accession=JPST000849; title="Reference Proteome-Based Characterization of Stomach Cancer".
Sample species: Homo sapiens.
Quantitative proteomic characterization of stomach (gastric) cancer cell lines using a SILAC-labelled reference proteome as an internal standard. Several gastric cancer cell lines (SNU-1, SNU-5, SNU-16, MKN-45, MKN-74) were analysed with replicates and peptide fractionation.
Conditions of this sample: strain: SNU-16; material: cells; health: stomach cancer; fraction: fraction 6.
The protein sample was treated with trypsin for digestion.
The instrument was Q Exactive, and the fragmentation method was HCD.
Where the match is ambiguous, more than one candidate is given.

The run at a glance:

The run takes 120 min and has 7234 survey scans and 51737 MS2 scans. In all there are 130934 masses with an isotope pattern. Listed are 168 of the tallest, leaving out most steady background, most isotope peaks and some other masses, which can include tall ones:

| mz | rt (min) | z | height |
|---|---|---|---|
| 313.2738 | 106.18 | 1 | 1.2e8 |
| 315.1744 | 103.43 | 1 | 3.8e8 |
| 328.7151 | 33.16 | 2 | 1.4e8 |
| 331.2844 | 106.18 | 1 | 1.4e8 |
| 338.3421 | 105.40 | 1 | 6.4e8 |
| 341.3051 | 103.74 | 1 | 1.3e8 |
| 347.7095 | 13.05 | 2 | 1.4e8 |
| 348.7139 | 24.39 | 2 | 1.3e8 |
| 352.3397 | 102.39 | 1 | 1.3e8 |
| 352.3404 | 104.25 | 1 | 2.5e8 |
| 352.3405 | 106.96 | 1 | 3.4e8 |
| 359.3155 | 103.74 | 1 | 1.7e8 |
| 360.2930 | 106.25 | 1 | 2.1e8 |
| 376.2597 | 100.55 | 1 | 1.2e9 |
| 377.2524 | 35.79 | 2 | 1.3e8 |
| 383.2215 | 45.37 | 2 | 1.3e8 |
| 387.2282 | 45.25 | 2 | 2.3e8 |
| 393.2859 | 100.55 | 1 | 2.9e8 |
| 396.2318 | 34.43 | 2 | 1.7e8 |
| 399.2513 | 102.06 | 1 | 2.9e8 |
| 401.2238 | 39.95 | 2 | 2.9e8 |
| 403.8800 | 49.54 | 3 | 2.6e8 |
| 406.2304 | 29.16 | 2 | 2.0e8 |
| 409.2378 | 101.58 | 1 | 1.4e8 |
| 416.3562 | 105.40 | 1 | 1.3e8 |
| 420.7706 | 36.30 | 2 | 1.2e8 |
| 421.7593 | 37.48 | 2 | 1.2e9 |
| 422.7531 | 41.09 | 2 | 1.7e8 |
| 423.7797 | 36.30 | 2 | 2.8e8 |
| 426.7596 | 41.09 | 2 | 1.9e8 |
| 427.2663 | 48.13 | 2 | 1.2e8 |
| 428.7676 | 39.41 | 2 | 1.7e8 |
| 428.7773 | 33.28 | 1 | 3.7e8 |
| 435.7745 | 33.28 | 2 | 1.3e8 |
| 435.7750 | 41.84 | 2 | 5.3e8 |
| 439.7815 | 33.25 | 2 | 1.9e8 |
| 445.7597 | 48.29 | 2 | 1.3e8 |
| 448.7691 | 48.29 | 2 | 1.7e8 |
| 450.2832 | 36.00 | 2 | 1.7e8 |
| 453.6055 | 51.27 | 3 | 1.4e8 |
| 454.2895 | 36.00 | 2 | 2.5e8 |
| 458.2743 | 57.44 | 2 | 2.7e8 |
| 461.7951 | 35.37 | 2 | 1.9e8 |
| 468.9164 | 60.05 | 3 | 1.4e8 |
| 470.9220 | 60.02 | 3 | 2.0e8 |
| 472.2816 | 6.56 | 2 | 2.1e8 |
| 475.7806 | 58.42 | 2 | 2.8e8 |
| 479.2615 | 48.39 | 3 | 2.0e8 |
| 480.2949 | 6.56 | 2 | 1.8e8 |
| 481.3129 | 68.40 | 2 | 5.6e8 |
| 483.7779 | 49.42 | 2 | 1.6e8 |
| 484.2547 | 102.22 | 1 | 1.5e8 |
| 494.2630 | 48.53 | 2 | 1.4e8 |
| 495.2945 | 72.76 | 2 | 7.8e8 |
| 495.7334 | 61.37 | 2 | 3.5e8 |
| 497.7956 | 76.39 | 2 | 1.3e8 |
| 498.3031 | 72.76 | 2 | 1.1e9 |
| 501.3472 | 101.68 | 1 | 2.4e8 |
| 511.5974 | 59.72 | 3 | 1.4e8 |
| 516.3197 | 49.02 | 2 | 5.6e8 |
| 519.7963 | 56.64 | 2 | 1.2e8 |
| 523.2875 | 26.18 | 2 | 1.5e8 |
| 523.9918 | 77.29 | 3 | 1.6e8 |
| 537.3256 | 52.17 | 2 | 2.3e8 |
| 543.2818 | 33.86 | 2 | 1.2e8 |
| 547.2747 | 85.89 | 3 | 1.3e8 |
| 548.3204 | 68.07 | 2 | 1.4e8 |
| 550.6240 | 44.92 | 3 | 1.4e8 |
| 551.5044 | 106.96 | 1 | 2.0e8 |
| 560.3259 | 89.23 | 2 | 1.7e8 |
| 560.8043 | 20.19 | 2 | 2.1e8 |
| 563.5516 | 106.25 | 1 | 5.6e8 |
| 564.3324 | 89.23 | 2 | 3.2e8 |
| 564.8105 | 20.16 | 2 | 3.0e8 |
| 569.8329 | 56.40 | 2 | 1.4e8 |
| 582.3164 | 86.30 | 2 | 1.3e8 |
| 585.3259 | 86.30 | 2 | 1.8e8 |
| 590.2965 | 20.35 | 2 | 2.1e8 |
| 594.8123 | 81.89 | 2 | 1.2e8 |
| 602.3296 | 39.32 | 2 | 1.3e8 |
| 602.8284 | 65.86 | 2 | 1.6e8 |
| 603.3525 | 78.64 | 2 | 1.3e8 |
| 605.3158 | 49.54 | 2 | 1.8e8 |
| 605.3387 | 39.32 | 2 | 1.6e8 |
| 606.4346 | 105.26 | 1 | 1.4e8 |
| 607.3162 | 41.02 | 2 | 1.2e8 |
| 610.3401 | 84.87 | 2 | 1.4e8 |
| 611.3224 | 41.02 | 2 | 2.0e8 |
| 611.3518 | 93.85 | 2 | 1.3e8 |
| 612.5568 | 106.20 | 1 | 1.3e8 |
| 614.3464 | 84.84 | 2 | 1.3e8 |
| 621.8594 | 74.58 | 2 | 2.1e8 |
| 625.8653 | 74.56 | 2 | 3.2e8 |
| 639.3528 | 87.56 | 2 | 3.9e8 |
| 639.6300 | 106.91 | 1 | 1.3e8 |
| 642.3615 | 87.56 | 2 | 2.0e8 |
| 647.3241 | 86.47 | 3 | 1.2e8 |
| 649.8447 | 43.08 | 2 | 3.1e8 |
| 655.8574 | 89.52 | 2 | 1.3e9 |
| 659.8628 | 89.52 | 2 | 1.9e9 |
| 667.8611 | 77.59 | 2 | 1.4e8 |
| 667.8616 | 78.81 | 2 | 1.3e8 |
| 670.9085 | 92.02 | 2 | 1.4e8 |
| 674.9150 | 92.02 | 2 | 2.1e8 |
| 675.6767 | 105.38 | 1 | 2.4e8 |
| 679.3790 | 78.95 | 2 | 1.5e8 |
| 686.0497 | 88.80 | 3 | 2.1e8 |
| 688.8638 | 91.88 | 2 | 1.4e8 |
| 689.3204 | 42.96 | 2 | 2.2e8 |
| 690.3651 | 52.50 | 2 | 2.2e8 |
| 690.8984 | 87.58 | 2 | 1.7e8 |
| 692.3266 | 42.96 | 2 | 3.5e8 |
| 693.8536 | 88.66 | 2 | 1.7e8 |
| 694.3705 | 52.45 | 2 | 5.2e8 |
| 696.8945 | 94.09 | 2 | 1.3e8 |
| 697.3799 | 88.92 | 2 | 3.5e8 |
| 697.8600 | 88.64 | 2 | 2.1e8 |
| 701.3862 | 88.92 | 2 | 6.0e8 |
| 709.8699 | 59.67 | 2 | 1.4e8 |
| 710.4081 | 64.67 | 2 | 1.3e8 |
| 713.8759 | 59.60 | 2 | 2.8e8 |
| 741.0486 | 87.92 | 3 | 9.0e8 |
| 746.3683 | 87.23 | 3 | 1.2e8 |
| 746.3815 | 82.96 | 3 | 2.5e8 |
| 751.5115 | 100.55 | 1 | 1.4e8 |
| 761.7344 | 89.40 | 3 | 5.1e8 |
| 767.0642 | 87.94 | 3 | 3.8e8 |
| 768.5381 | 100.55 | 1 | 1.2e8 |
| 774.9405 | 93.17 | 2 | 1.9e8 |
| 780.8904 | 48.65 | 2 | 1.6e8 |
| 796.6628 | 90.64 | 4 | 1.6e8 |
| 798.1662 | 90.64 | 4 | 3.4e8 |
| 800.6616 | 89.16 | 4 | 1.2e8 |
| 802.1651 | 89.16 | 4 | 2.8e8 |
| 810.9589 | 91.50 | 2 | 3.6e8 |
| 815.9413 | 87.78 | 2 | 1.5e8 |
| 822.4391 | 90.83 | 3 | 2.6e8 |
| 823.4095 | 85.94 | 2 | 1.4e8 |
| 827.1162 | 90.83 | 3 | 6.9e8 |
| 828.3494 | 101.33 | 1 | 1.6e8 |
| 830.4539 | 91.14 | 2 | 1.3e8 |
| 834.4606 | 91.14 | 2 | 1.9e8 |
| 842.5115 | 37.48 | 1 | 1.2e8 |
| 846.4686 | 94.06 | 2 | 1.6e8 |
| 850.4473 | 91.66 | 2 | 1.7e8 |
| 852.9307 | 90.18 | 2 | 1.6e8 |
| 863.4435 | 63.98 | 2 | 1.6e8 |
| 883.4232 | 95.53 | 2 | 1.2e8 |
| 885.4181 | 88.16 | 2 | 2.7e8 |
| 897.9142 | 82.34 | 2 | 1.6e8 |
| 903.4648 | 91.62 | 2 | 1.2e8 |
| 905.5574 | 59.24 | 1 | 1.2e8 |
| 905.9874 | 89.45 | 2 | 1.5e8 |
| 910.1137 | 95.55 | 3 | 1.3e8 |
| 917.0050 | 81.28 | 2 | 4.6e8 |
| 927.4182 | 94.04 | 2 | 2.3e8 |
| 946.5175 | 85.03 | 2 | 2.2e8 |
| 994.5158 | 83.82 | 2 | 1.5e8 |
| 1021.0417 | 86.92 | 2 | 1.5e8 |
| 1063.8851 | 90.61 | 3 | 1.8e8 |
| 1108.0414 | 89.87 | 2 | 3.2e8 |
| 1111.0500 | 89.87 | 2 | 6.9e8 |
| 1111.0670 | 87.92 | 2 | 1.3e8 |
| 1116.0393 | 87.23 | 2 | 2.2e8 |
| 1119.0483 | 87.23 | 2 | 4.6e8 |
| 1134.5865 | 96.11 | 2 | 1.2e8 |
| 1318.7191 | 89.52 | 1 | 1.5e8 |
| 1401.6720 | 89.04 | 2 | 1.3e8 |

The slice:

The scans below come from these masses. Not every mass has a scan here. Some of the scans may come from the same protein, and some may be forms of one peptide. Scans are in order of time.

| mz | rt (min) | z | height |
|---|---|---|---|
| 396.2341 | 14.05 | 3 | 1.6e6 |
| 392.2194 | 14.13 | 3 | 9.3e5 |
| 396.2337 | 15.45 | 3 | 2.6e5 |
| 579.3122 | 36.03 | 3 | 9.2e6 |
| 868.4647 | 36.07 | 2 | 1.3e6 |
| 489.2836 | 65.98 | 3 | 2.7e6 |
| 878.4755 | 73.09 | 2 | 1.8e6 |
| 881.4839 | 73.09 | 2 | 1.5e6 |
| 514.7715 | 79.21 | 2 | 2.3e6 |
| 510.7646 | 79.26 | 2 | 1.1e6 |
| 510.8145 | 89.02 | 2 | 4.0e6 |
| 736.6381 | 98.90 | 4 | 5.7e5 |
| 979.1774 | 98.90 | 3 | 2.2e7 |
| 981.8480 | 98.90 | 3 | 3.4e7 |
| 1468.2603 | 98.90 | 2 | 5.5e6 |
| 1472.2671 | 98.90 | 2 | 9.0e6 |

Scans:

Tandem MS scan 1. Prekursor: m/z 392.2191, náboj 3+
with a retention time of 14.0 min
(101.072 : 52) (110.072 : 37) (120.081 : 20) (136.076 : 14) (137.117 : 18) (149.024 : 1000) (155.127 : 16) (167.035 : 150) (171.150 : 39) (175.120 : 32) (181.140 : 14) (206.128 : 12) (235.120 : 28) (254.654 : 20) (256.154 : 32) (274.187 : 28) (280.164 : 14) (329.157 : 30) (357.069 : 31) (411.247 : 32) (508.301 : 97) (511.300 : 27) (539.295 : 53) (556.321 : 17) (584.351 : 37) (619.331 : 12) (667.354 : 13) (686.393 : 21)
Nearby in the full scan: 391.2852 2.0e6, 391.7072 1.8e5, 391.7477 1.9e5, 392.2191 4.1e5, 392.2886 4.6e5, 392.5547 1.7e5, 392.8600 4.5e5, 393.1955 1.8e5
Explained peaks: y1 at 175.120, y2 at 274.187, y3 at 411.247, y3^2+ at 206.128, y4 at 508.301, y4^2+ at 254.654, b3 at 329.157, b5 at 539.295, b6 at 667.354, y5-17 at 619.331, a5 at 511.300, Q immonium at 101.072, H immonium at 110.072
ID: DGRPLQPHVR
P(correct): 99%
Source protein: Echinoderm microtubule-associated protein-like 4 (EML4, Q9HC35)

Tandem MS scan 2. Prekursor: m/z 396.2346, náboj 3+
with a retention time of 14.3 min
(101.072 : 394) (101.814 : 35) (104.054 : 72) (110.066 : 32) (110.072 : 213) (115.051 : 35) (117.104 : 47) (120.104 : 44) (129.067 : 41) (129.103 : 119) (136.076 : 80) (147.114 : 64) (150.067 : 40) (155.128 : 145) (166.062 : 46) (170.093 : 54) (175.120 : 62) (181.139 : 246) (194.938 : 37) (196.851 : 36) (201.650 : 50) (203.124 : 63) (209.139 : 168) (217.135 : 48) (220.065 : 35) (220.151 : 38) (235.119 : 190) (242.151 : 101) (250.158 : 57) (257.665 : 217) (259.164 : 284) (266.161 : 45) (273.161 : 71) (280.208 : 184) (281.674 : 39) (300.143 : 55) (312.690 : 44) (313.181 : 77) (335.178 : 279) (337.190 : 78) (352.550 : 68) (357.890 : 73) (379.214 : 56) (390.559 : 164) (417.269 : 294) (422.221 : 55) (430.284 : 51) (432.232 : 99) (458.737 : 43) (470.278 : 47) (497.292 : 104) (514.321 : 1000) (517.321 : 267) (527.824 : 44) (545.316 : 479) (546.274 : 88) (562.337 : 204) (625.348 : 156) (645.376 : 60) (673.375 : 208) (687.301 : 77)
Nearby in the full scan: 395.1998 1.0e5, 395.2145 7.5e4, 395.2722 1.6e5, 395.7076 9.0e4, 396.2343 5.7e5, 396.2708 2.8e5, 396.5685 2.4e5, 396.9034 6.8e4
Explained peaks: y1 at 181.139, y2 at 280.208, y3 at 417.269, y3^2+ at 209.139, y4 at 514.321, y4^2+ at 257.665, y9^3+ at 357.890, b3 at 335.178, b4 at 432.232, b5 at 545.316, b5^2+ at 273.161, b6 at 673.375, b6^2+ at 337.190, y4-17 at 497.292, y5-17 at 625.348, y5-17^2+ at 313.181, y9-17^2+ at 527.824, a5 at 517.321, a6 at 645.376, p-17^3+ at 390.559, internal-GR[Label:13C(6)] at 220.151, internal-PH at 235.119, internal-LQ at 242.151, Q immonium at 101.072, H immonium at 110.072
ID: DGR[Label:13C(6)]PLQPHVR[Label:13C(6)]
P(correct): 99%
Source protein: Echinoderm microtubule-associated protein-like 4 (EML4, Q9HC35)

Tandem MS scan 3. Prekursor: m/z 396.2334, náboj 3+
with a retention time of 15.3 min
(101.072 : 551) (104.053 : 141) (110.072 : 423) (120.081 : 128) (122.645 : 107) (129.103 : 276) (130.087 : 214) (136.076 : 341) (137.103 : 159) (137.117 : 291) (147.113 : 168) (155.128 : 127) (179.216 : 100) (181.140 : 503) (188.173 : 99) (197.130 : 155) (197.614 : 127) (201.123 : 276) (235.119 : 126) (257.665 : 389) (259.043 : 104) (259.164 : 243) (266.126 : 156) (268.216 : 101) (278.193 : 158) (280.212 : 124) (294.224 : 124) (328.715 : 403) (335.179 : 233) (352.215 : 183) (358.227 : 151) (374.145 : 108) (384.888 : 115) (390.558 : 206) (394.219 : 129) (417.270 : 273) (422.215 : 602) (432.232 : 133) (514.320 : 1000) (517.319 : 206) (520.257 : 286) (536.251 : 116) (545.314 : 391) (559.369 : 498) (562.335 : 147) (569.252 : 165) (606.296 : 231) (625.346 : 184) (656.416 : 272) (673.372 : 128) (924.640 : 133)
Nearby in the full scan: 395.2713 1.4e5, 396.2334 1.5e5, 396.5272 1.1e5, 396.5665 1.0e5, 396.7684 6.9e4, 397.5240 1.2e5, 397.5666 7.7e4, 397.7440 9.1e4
The same precursor as scan 2. Shared peaks include that scan's b4, b5, b6, y1, y2, y3, y4 and y4^2+.
Explained peaks: y1 at 181.140, y2 at 280.212, y3 at 417.270, y4 at 514.320, y4^2+ at 257.665, b3 at 335.179, b4 at 432.232, b5 at 545.314, b6 at 673.372, y5-17 at 625.346, a5 at 517.319, p-17^3+ at 390.558, Q immonium at 101.072, H immonium at 110.072
ID: DGR[Label:13C(6)]PLQPHVR[Label:13C(6)]
P(correct): 99%
Source protein: Echinoderm microtubule-associated protein-like 4 (EML4, Q9HC35)

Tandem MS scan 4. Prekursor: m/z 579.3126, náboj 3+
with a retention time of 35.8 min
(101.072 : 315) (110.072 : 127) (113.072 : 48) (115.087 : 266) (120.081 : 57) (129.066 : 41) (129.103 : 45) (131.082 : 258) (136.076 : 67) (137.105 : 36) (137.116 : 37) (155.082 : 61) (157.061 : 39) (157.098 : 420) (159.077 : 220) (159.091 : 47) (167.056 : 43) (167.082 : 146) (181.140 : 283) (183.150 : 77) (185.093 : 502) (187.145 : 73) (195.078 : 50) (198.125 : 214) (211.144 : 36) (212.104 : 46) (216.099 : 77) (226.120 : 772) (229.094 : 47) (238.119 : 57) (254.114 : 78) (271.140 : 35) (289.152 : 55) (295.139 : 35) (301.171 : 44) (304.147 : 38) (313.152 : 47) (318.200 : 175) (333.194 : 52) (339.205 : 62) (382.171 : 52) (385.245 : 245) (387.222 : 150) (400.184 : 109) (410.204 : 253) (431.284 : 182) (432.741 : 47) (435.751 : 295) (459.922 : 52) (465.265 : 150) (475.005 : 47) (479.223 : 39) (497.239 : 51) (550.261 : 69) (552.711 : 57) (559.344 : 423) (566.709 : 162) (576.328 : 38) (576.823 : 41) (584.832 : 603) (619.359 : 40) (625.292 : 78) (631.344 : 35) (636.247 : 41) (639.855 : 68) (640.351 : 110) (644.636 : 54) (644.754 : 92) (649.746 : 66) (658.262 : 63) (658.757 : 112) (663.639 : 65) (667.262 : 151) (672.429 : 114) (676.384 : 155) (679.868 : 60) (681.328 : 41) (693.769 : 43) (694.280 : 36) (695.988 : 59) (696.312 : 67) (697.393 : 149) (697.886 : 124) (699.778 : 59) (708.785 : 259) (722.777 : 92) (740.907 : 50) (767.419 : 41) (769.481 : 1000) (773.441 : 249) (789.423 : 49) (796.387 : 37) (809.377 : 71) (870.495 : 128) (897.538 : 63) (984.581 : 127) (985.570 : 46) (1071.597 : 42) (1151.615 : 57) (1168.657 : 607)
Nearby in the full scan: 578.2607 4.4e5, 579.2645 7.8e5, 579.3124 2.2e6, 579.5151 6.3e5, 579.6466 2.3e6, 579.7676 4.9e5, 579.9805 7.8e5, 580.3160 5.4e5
Explained peaks: y1 at 181.140, y2 at 318.200, y3 at 431.284, y4 at 559.344, y5 at 672.429, y6 at 769.481, y6^2+ at 385.245, y7 at 897.538, y8 at 984.581, y9 at 1071.597, y10 at 1168.657, y10^2+ at 584.832, y12^2+ at 697.393, y13^2+ at 740.907, y14^2+ at 789.423, b2 at 159.077, y2-17 at 301.171, y11-18^2+ at 639.855, y11-17^2+ at 640.351, b3-18 at 238.119, b6-18 at 550.261, a2 at 131.082, internal-SPQ-18 at 295.139, internal-SPQ at 313.152, internal-QPL at 339.205, internal-QPSS at 400.184, internal-PSPQ at 410.204, internal-PQPSS at 497.239, Q immonium at 101.072, H immonium at 110.072
ID: ASPSPQPSSQPLQIHR[Label:13C(6)]
P(correct): 99%
Source protein: Echinoderm microtubule-associated protein-like 4 (EML4, Q9HC35)

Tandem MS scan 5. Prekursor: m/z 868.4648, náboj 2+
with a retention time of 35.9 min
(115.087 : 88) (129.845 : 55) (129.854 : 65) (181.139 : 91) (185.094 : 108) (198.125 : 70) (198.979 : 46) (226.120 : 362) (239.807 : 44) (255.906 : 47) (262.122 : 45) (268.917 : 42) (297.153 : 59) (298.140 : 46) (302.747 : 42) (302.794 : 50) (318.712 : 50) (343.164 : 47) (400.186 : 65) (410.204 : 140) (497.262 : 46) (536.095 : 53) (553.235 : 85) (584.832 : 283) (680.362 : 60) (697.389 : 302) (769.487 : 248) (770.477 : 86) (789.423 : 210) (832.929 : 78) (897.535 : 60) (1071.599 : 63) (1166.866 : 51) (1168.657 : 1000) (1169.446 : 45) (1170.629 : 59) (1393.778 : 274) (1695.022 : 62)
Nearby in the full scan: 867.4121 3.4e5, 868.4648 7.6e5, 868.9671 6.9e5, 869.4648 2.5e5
Same neutral mass as scan 4, in a different charge state and at about the same time. Recurring here: that scan's y1, y6, y7, y9, y10, y10^2+, y12^2+ and y14^2+.
Explained peaks: y1 at 181.139, y6 at 769.487, y7 at 897.535, y9 at 1071.599, y10 at 1168.657, y10^2+ at 584.832, y12 at 1393.778, y12^2+ at 697.389, y14^2+ at 789.423, y15^2+ at 832.929, b4 at 343.164, internal-SP at 185.094, internal-PQ-28 at 198.125, internal-PQ at 226.120, internal-QPSS at 400.186, internal-PSPQ at 410.204
ID: ASPSPQPSSQPLQIHR[Label:13C(6)]
P(correct): 99%
Source protein: Echinoderm microtubule-associated protein-like 4 (EML4, Q9HC35)

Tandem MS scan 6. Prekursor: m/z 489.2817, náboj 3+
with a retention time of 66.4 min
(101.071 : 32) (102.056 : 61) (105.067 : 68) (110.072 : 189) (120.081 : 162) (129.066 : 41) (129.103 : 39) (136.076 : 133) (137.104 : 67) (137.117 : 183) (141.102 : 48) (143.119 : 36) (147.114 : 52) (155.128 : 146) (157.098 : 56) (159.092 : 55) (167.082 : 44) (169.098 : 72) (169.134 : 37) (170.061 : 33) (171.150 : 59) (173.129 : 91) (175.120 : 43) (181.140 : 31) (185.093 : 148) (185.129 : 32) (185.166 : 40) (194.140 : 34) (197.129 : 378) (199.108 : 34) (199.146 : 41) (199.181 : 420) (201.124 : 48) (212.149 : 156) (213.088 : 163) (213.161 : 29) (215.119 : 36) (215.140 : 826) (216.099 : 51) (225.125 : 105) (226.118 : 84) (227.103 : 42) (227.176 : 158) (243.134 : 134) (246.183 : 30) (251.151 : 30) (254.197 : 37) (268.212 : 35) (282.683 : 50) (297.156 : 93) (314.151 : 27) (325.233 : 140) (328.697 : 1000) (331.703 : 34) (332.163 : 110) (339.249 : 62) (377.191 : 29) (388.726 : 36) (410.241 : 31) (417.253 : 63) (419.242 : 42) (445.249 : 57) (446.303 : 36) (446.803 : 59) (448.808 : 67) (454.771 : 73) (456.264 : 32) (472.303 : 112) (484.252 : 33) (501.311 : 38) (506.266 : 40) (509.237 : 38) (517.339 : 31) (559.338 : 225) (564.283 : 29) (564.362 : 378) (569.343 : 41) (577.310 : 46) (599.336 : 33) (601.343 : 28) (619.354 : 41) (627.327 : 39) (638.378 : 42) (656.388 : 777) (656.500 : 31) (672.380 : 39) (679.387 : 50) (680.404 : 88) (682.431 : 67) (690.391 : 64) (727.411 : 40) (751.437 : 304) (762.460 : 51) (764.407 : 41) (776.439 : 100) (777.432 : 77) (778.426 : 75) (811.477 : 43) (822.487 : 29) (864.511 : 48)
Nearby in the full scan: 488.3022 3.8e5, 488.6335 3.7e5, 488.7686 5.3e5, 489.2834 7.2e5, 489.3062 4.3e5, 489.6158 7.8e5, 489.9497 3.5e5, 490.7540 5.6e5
Explained peaks: y1 at 155.128, y2 at 268.212, y3 at 339.249, y5 at 564.362, y5^2+ at 282.683, y6 at 679.387, y7 at 776.439, y7^2+ at 388.726, b2 at 169.098, b4 at 377.191, b6 at 577.310, b7 at 690.391, y1-18 at 137.117, b7-18 at 672.380, a2 at 141.102, Q immonium at 101.071, H immonium at 110.072
ID: APAHLSLPDPQALK[Label:13C(6)15N(2)]
P(correct): 90%
Source protein: Progranulin (GRN, P28799)

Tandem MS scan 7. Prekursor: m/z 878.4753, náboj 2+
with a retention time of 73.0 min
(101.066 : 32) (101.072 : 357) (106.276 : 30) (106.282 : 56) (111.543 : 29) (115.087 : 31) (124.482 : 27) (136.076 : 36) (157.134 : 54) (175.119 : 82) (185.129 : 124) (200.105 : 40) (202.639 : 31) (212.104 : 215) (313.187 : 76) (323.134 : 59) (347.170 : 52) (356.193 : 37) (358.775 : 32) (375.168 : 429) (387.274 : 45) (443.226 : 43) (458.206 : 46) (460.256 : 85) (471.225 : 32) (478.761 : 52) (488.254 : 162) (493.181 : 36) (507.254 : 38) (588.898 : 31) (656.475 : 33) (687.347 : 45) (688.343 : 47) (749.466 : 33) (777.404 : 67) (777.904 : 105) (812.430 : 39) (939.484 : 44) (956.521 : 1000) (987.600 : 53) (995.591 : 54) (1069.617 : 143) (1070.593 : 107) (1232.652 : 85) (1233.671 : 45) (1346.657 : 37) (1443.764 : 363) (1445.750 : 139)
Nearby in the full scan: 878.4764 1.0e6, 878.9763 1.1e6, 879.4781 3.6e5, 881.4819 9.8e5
Explained peaks: y1 at 175.119, y3 at 387.274, y8 at 956.521, y8^2+ at 478.761, y9 at 1069.617, y10 at 1232.652, y12 at 1443.764, b2 at 185.129, b3 at 313.187, b6 at 687.347, y8-17 at 939.484, y13-18^2+ at 777.404, y13-17^2+ at 777.904, b5-17 at 507.254, a2 at 157.134, internal-AQ at 200.105, internal-PN at 212.104, internal-PNY at 375.168, internal-PNYI at 488.254, Q immonium at 101.072, Y immonium at 136.076
ID: IAQPNYIPTQQDVLR
P(correct): 99%
Source protein: Guanine nucleotide-binding protein G(i) subunit alpha-1 (GNAI1, P63096)

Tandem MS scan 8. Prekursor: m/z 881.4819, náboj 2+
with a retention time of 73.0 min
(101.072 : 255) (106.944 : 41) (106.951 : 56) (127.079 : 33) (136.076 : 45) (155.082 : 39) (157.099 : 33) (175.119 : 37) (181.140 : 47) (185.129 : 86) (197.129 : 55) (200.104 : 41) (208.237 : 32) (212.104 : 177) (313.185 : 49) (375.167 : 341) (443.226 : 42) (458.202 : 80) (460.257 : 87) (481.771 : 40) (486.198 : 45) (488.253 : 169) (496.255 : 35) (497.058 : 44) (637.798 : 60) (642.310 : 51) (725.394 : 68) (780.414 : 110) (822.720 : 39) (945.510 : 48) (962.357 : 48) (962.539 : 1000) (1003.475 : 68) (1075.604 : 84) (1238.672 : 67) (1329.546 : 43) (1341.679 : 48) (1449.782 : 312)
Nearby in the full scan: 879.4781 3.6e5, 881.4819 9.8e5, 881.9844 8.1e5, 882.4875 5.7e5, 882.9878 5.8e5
Relative to scan 7, this peptide measures about 6.01 Da heavier. Recurring here: scan 7's b2 and b3. Moved by the same mass, divided by the ion's charge: that scan's y8 to 962.539, y8^2+ to 481.771, y10 to 1238.672, y12 to 1449.782.
Explained peaks: y1 at 181.140, y8 at 962.539, y8^2+ at 481.771, y10 at 1238.672, y12 at 1449.782, y12^2+ at 725.394, b2 at 185.129, b3 at 313.185, y8-17 at 945.510, y13-18^2+ at 780.414, internal-AQ at 200.104, internal-PN at 212.104, internal-PNY at 375.167, internal-PNYI at 488.253, Q immonium at 101.072, Y immonium at 136.076
ID: IAQPNYIPTQQDVLR[Label:13C(6)]
P(correct): 75%
Not ruled out: something else, probability 25%
Source protein: Guanine nucleotide-binding protein G(i) subunit alpha-1 (GNAI1, P63096), if the peptide is right

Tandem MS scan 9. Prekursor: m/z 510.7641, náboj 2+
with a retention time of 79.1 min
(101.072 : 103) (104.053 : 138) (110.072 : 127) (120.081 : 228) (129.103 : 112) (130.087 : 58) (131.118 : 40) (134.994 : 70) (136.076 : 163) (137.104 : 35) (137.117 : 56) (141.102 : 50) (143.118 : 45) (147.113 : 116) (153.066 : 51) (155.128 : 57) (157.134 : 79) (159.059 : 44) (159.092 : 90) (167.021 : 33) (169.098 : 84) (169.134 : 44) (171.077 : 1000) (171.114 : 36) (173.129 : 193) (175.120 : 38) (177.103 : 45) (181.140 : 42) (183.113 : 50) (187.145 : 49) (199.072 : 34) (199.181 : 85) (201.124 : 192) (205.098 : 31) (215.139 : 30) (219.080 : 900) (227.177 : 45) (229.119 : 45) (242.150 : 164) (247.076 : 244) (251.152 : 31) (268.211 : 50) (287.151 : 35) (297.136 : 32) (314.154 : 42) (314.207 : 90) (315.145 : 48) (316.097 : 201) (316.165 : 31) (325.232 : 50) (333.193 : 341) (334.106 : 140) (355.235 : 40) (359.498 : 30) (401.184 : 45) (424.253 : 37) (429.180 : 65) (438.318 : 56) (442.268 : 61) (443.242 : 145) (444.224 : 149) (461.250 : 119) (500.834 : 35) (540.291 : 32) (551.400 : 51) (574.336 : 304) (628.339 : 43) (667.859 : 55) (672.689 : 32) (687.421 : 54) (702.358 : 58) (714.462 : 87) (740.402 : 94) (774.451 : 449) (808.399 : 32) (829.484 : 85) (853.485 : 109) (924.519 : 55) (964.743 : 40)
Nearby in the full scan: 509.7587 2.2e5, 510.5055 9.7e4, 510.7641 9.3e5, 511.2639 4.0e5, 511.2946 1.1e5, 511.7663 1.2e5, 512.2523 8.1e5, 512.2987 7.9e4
Explained peaks: y1 at 147.113, y2 at 333.193, y3 at 461.250, y4 at 574.336, y5 at 687.421, y6 at 774.451, b2 at 247.076, b3 at 334.106, y1-18 at 129.103, y1-17 at 130.087, y2-17 at 316.165, y3-18 at 443.242, y3-17 at 444.224, b3-18 at 316.097, b4-18 at 429.180, a2 at 219.080, internal-SI-28 at 173.129, internal-SI-18 at 183.113, internal-II-28 at 199.181, internal-SI at 201.124, internal-II at 227.177, internal-IQ at 242.150, internal-QW-28 at 287.151, internal-SII at 314.207, internal-QW at 315.145, internal-IIQ at 355.235, internal-SIIQ at 442.268, Q immonium at 101.072, M immonium at 104.053, W immonium at 159.092
ID: DMSIIQWK
P(correct): 99%
Source protein: Echinoderm microtubule-associated protein-like 4 (EML4, Q9HC35)

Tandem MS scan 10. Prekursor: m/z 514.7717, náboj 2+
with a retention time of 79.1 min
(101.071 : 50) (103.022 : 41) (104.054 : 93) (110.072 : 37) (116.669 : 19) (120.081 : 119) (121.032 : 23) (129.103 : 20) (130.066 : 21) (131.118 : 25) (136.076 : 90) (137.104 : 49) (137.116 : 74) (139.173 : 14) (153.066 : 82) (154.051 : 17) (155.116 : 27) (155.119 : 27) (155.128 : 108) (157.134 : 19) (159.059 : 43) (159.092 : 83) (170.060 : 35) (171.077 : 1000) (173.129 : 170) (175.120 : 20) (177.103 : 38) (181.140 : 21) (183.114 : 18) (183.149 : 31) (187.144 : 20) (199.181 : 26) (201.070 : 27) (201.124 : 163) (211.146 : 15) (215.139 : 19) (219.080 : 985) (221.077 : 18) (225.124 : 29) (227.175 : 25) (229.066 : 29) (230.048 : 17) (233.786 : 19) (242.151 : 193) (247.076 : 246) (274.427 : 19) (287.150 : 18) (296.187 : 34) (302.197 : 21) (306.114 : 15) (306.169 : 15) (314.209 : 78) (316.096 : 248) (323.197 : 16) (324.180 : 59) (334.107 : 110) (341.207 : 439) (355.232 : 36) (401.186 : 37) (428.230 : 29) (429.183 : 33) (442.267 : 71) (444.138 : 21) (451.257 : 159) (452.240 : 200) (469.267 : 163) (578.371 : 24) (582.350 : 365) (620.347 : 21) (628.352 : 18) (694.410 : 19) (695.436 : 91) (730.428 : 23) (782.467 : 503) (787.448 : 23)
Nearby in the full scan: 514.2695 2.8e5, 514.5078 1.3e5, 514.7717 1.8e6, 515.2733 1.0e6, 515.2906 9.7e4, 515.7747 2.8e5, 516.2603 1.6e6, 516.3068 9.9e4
Compared with scan 9, this peptide measures about 8.02 Da heavier. Shared peaks include scan 9's b2 and b3. Moved by the same mass: scan 9's y1 to 155.128, y2 to 341.207, y3 to 469.267, y4 to 582.350, y5 to 695.436.
Explained peaks: y1 at 155.128, y2 at 341.207, y3 at 469.267, y4 at 582.350, y5 at 695.436, y6 at 782.467, b2 at 247.076, b3 at 334.107, y1-18 at 137.116, y2-18 at 323.197, y2-17 at 324.180, y3-18 at 451.257, y3-17 at 452.240, b2-18 at 229.066, b3-18 at 316.096, b4-18 at 429.183, a2 at 219.080, a3 at 306.114, internal-SI-28 at 173.129, internal-SI-18 at 183.114, internal-II-28 at 199.181, internal-SI at 201.124, internal-II at 227.175, internal-IQ at 242.151, internal-SII at 314.209, internal-IQW at 428.230, internal-SIIQ at 442.267, Q immonium at 101.071, M immonium at 104.054, W immonium at 159.092
ID: DMSIIQWK[Label:13C(6)15N(2)]
P(correct): 99%
Source protein: Echinoderm microtubule-associated protein-like 4 (EML4, Q9HC35)

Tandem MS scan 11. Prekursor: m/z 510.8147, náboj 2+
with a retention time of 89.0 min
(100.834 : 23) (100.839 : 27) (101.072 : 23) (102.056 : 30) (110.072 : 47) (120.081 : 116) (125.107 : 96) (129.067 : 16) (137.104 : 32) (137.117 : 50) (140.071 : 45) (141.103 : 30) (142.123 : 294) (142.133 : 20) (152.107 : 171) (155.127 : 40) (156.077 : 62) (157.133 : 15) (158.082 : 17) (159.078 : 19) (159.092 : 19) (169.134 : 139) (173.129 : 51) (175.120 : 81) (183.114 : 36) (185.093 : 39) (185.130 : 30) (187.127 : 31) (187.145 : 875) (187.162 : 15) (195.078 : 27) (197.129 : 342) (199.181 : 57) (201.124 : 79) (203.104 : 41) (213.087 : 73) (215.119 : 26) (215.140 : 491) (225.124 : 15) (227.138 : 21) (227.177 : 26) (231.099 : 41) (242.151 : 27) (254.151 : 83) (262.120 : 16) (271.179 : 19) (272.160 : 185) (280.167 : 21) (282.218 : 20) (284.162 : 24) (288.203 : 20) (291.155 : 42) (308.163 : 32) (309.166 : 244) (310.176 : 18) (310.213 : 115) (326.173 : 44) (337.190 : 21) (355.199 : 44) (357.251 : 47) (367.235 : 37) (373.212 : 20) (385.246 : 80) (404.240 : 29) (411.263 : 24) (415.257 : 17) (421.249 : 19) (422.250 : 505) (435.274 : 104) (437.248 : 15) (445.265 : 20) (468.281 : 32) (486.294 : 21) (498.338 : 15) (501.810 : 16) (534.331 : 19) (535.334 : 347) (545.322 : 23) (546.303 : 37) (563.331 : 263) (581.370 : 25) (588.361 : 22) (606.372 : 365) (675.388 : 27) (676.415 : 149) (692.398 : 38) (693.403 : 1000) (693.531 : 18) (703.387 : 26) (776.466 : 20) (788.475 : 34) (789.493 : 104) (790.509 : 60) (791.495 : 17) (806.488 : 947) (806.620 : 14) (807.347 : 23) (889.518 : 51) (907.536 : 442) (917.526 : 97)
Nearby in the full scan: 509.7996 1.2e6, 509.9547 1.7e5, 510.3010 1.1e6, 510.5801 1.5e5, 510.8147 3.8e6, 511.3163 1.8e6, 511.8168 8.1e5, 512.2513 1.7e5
Explained peaks: y4 at 422.250, y5 at 535.334, y6 at 606.372, y7 at 693.403, y8 at 806.488, y9 at 907.536, b2 at 215.140, b4 at 415.257, b5 at 486.294, y4-18 at 404.240, y6-18 at 588.361, y7-18 at 675.388, y8-18 at 788.475, y9-18 at 889.518, y9-18^2+ at 445.265, b2-18 at 197.129, b3-18 at 310.213, b5-18 at 468.281, b6-18 at 581.370, a2 at 187.145, p-18^2+ at 501.810, internal-LS-28 at 173.129, internal-LS-18 at 183.114, internal-LS at 201.124, internal-LSA-18 at 254.151, internal-LSA at 272.160, internal-LSAL at 385.246
ID: LTLSALVDGK[Label:2H(4)]
P(correct): 98%
Source protein: Non-selective voltage-gated ion channel VDAC2 (VDAC2, P45880)

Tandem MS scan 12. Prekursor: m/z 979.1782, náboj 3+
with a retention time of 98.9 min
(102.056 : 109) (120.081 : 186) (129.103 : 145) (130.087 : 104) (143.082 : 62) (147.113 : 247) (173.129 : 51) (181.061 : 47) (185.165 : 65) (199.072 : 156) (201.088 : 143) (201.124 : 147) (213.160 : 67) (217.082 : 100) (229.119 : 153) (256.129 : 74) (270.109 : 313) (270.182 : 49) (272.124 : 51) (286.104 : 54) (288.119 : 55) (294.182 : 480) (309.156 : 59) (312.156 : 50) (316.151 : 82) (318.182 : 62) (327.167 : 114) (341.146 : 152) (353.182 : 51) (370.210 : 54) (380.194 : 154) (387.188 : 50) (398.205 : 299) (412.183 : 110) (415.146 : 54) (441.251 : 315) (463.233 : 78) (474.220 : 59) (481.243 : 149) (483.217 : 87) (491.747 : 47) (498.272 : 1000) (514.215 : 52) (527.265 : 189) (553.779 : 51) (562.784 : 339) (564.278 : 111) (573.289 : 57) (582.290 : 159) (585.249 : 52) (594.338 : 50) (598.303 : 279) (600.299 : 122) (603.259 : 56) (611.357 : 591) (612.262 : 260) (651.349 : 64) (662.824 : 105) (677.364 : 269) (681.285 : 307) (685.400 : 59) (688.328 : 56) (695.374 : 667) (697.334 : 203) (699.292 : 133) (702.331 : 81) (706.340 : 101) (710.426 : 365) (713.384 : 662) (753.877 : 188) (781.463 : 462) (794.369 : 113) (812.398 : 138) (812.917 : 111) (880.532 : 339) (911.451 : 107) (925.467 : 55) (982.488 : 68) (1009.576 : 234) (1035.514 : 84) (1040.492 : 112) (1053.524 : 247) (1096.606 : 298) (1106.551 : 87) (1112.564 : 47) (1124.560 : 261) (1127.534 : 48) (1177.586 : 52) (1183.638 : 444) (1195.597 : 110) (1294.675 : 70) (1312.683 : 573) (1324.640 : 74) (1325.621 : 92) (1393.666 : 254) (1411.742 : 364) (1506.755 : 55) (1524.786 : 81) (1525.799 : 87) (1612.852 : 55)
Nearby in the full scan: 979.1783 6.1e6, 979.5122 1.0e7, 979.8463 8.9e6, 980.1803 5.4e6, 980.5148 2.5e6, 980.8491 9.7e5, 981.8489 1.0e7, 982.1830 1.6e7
Explained peaks: y1 at 147.113, y2 at 294.182, y3 at 441.251, y4 at 498.272, y5 at 611.357, y6 at 710.426, y7 at 781.463, y8 at 880.532, y9 at 1009.576, y10 at 1096.606, y11 at 1183.638, y12 at 1312.683, y13 at 1411.742, b3 at 256.129, b4 at 327.167, b5 at 398.205, b7 at 600.299, b8 at 713.384, b10 at 925.467, b11 at 982.488, b12 at 1053.524, b13 at 1124.560, b14 at 1195.597, b15 at 1324.640, y1-18 at 129.103, y1-17 at 130.087, y12-18 at 1294.675, b4-18 at 309.156, b5-18 at 380.194, b6-18 at 481.243, b7-18 at 582.290, b8-18 at 695.374, b12-18 at 1035.514, b13-18 at 1106.551, b14-18 at 1177.586, b16-18 at 1393.666, b17-18 at 1506.755, a5 at 370.210, internal-AA at 143.082, internal-SL-28 at 173.129, internal-LV-28 at 185.165, internal-ES-18 at 199.072, internal-AE at 201.088, internal-SL at 201.124, internal-LV at 213.160, internal-ES at 217.082, internal-VE at 229.119, internal-PDG at 270.109, internal-VAV at 270.182, internal-AAE at 272.124, internal-AES at 288.119, internal-VES at 316.151, internal-IGF at 318.182, internal-PDGA at 341.146, internal-SEVA at 387.188, internal-PDGAA at 412.183, internal-PDGAAA at 483.217, E immonium at 102.056, F immonium at 120.081
ID: TGPAATTLPDGAAAESLVESSEVAVIGFFK
P(correct): 90%
Source protein: Protein disulfide-isomerase (P4HB, P07237)

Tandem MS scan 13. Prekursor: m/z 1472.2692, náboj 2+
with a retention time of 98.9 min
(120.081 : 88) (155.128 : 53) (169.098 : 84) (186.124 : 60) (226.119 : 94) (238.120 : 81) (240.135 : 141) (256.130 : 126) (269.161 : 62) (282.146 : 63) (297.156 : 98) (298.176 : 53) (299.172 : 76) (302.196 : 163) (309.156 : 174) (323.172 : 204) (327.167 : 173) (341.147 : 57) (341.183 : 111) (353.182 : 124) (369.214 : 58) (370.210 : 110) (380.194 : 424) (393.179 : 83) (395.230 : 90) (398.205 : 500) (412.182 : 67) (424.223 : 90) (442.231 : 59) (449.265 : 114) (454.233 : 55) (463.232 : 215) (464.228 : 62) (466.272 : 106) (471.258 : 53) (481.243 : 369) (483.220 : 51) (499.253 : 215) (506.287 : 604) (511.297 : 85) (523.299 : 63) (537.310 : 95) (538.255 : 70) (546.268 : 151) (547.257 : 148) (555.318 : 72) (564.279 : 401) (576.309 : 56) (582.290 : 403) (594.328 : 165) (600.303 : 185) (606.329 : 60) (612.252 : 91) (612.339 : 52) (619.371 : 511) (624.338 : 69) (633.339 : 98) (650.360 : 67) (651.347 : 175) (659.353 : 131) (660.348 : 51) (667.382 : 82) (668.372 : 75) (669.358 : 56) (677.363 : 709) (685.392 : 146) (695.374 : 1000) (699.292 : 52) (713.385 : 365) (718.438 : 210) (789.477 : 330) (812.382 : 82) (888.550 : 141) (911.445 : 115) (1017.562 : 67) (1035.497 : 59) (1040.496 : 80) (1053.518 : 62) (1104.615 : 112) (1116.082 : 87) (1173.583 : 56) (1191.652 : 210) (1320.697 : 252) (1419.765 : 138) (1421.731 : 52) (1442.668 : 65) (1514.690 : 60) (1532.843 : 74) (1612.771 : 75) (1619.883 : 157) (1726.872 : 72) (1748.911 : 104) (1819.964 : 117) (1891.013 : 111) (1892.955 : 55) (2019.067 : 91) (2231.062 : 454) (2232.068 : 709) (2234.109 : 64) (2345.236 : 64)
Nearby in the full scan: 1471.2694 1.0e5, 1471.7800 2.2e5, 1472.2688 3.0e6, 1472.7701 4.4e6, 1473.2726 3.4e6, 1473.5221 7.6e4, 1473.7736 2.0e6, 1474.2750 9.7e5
Compared with scan 12, this peptide measures about 8.01 Da heavier. Recurring here: scan 12's b3, b4, b5, b7, b8 and b12. Moved by the same mass: that scan's y1 to 155.128, y2 to 302.196, y3 to 449.265, y4 to 506.287, y5 to 619.371.
Explained peaks: y1 at 155.128, y2 at 302.196, y3 at 449.265, y4 at 506.287, y5 at 619.371, y6 at 718.438, y7 at 789.477, y8 at 888.550, y10 at 1104.615, y11 at 1191.652, y12 at 1320.697, y13 at 1419.765, y14 at 1532.843, y15 at 1619.883, y16 at 1748.911, y17 at 1819.964, y18 at 1891.013, y20 at 2019.067, y22^2+ at 1116.082, y29^2+ at 1421.731, b3 at 256.130, b4 at 327.167, b5 at 398.205, b6 at 499.253, b7 at 600.303, b8 at 713.385, b12 at 1053.518, b3-18 at 238.120, b4-18 at 309.156, b5-18 at 380.194, b6-18 at 481.243, b7-18 at 582.290, b8-18 at 695.374, a4 at 299.172, a5 at 370.210, a6 at 471.258, a8 at 685.392, internal-PA at 169.098, internal-GPA at 226.119, internal-PAA at 240.135, internal-GPAA at 297.156, internal-PDGA at 341.147, internal-PAAT at 341.183, internal-PDGAA at 412.182, internal-PAATT at 442.231, internal-PDGAAA at 483.220, internal-PAATTL at 555.318, F immonium at 120.081
ID: TGPAATTLPDGAAAESLVESSEVAVIGFFK[Label:13C(6)15N(2)]
P(correct): 99%
Source protein: Protein disulfide-isomerase (P4HB, P07237)

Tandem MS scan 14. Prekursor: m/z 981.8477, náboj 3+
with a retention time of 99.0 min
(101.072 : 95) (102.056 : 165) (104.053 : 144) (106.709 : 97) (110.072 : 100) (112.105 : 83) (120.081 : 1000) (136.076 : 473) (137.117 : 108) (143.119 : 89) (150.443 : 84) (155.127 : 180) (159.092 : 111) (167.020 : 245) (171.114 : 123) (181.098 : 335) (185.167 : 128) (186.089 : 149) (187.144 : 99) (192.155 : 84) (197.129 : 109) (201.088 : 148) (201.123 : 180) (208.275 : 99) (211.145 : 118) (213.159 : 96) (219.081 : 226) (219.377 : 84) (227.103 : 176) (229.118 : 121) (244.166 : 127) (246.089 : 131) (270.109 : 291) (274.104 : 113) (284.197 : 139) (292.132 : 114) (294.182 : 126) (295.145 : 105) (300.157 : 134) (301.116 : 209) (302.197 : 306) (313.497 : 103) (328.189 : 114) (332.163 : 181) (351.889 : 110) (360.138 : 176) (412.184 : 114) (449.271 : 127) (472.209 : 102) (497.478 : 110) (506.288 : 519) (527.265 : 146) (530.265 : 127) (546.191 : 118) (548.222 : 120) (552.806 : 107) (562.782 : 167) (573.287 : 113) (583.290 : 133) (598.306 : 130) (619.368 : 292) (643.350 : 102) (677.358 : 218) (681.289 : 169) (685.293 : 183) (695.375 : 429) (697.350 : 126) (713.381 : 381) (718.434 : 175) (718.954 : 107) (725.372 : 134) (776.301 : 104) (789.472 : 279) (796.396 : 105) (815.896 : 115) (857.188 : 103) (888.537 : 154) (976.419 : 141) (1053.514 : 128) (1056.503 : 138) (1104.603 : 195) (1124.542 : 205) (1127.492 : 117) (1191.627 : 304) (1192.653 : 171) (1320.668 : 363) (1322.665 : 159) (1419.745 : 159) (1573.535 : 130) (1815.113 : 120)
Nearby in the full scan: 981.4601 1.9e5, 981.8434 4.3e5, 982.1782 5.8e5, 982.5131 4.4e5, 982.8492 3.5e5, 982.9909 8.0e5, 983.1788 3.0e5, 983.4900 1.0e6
The same neutral mass as scan 13, in a different charge state and at about the same time. Recurring here: scan 13's y5, y6, y7, y8, y10, y11, y12 and y13.
Explained peaks: y1 at 155.127, y2 at 302.197, y3 at 449.271, y4 at 506.288, y5 at 619.368, y6 at 718.434, y7 at 789.472, y8 at 888.537, y10 at 1104.603, y10^2+ at 552.806, y11 at 1191.627, y12 at 1320.668, y13 at 1419.745, b8 at 713.381, b12 at 1053.514, b13 at 1124.542, y1-18 at 137.117, b8-18 at 695.375, internal-PDG at 270.109, internal-AVI at 284.197, internal-PDGAA at 412.184, E immonium at 102.056, F immonium at 120.081
ID: TGPAATTLPDGAAAESLVESSEVAVIGFFK[Label:13C(6)15N(2)]
P(correct): 99%
Source protein: Protein disulfide-isomerase (P4HB, P07237)

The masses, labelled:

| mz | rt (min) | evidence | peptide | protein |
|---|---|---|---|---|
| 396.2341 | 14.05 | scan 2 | DGR[Label:13C(6)]PLQPHVR[Label:13C(6)] | EML4 |
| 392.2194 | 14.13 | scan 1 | DGRPLQPHVR | EML4 |
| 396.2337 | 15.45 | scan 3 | DGR[Label:13C(6)]PLQPHVR[Label:13C(6)] | EML4 |
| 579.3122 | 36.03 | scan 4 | ASPSPQPSSQPLQIHR[Label:13C(6)] | EML4 |
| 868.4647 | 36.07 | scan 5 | ASPSPQPSSQPLQIHR[Label:13C(6)] | EML4 |
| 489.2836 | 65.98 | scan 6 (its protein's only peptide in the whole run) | APAHLSLPDPQALK[Label:13C(6)15N(2)] | GRN (rests on one peptide) |
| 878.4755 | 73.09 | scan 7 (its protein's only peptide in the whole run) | IAQPNYIPTQQDVLR | GNAI1 (rests on one peptide) |
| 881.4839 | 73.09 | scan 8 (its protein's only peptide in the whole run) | IAQPNYIPTQQDVLR[Label:13C(6)] (uncertain) | GNAI1, if the peptide is right (rests on one peptide) |
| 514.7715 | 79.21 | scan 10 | DMSIIQWK[Label:13C(6)15N(2)] | EML4 |
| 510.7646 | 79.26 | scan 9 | DMSIIQWK | EML4 |
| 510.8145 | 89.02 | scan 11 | LTLSALVDGK[Label:2H(4)] | VDAC2 |
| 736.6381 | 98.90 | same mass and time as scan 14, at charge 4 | TGPAATTLPDGAAAESLVESSEVAVIGFFK[Label:13C(6)15N(2)] | P4HB |
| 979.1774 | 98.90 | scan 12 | TGPAATTLPDGAAAESLVESSEVAVIGFFK | P4HB |
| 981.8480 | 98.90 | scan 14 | TGPAATTLPDGAAAESLVESSEVAVIGFFK[Label:13C(6)15N(2)] | P4HB |
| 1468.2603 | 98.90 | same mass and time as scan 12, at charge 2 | TGPAATTLPDGAAAESLVESSEVAVIGFFK | P4HB |
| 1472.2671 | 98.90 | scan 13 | TGPAATTLPDGAAAESLVESSEVAVIGFFK[Label:13C(6)15N(2)] | P4HB |

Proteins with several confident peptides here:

- Scans 1, 2, 3, 4, 5, 9 and 10: 3 peptides of Echinoderm microtubule-associated protein-like 4 (EML4, Q9HC35). These scans cover residues 143-158, 335-344 and 856-863 of its 981 residues.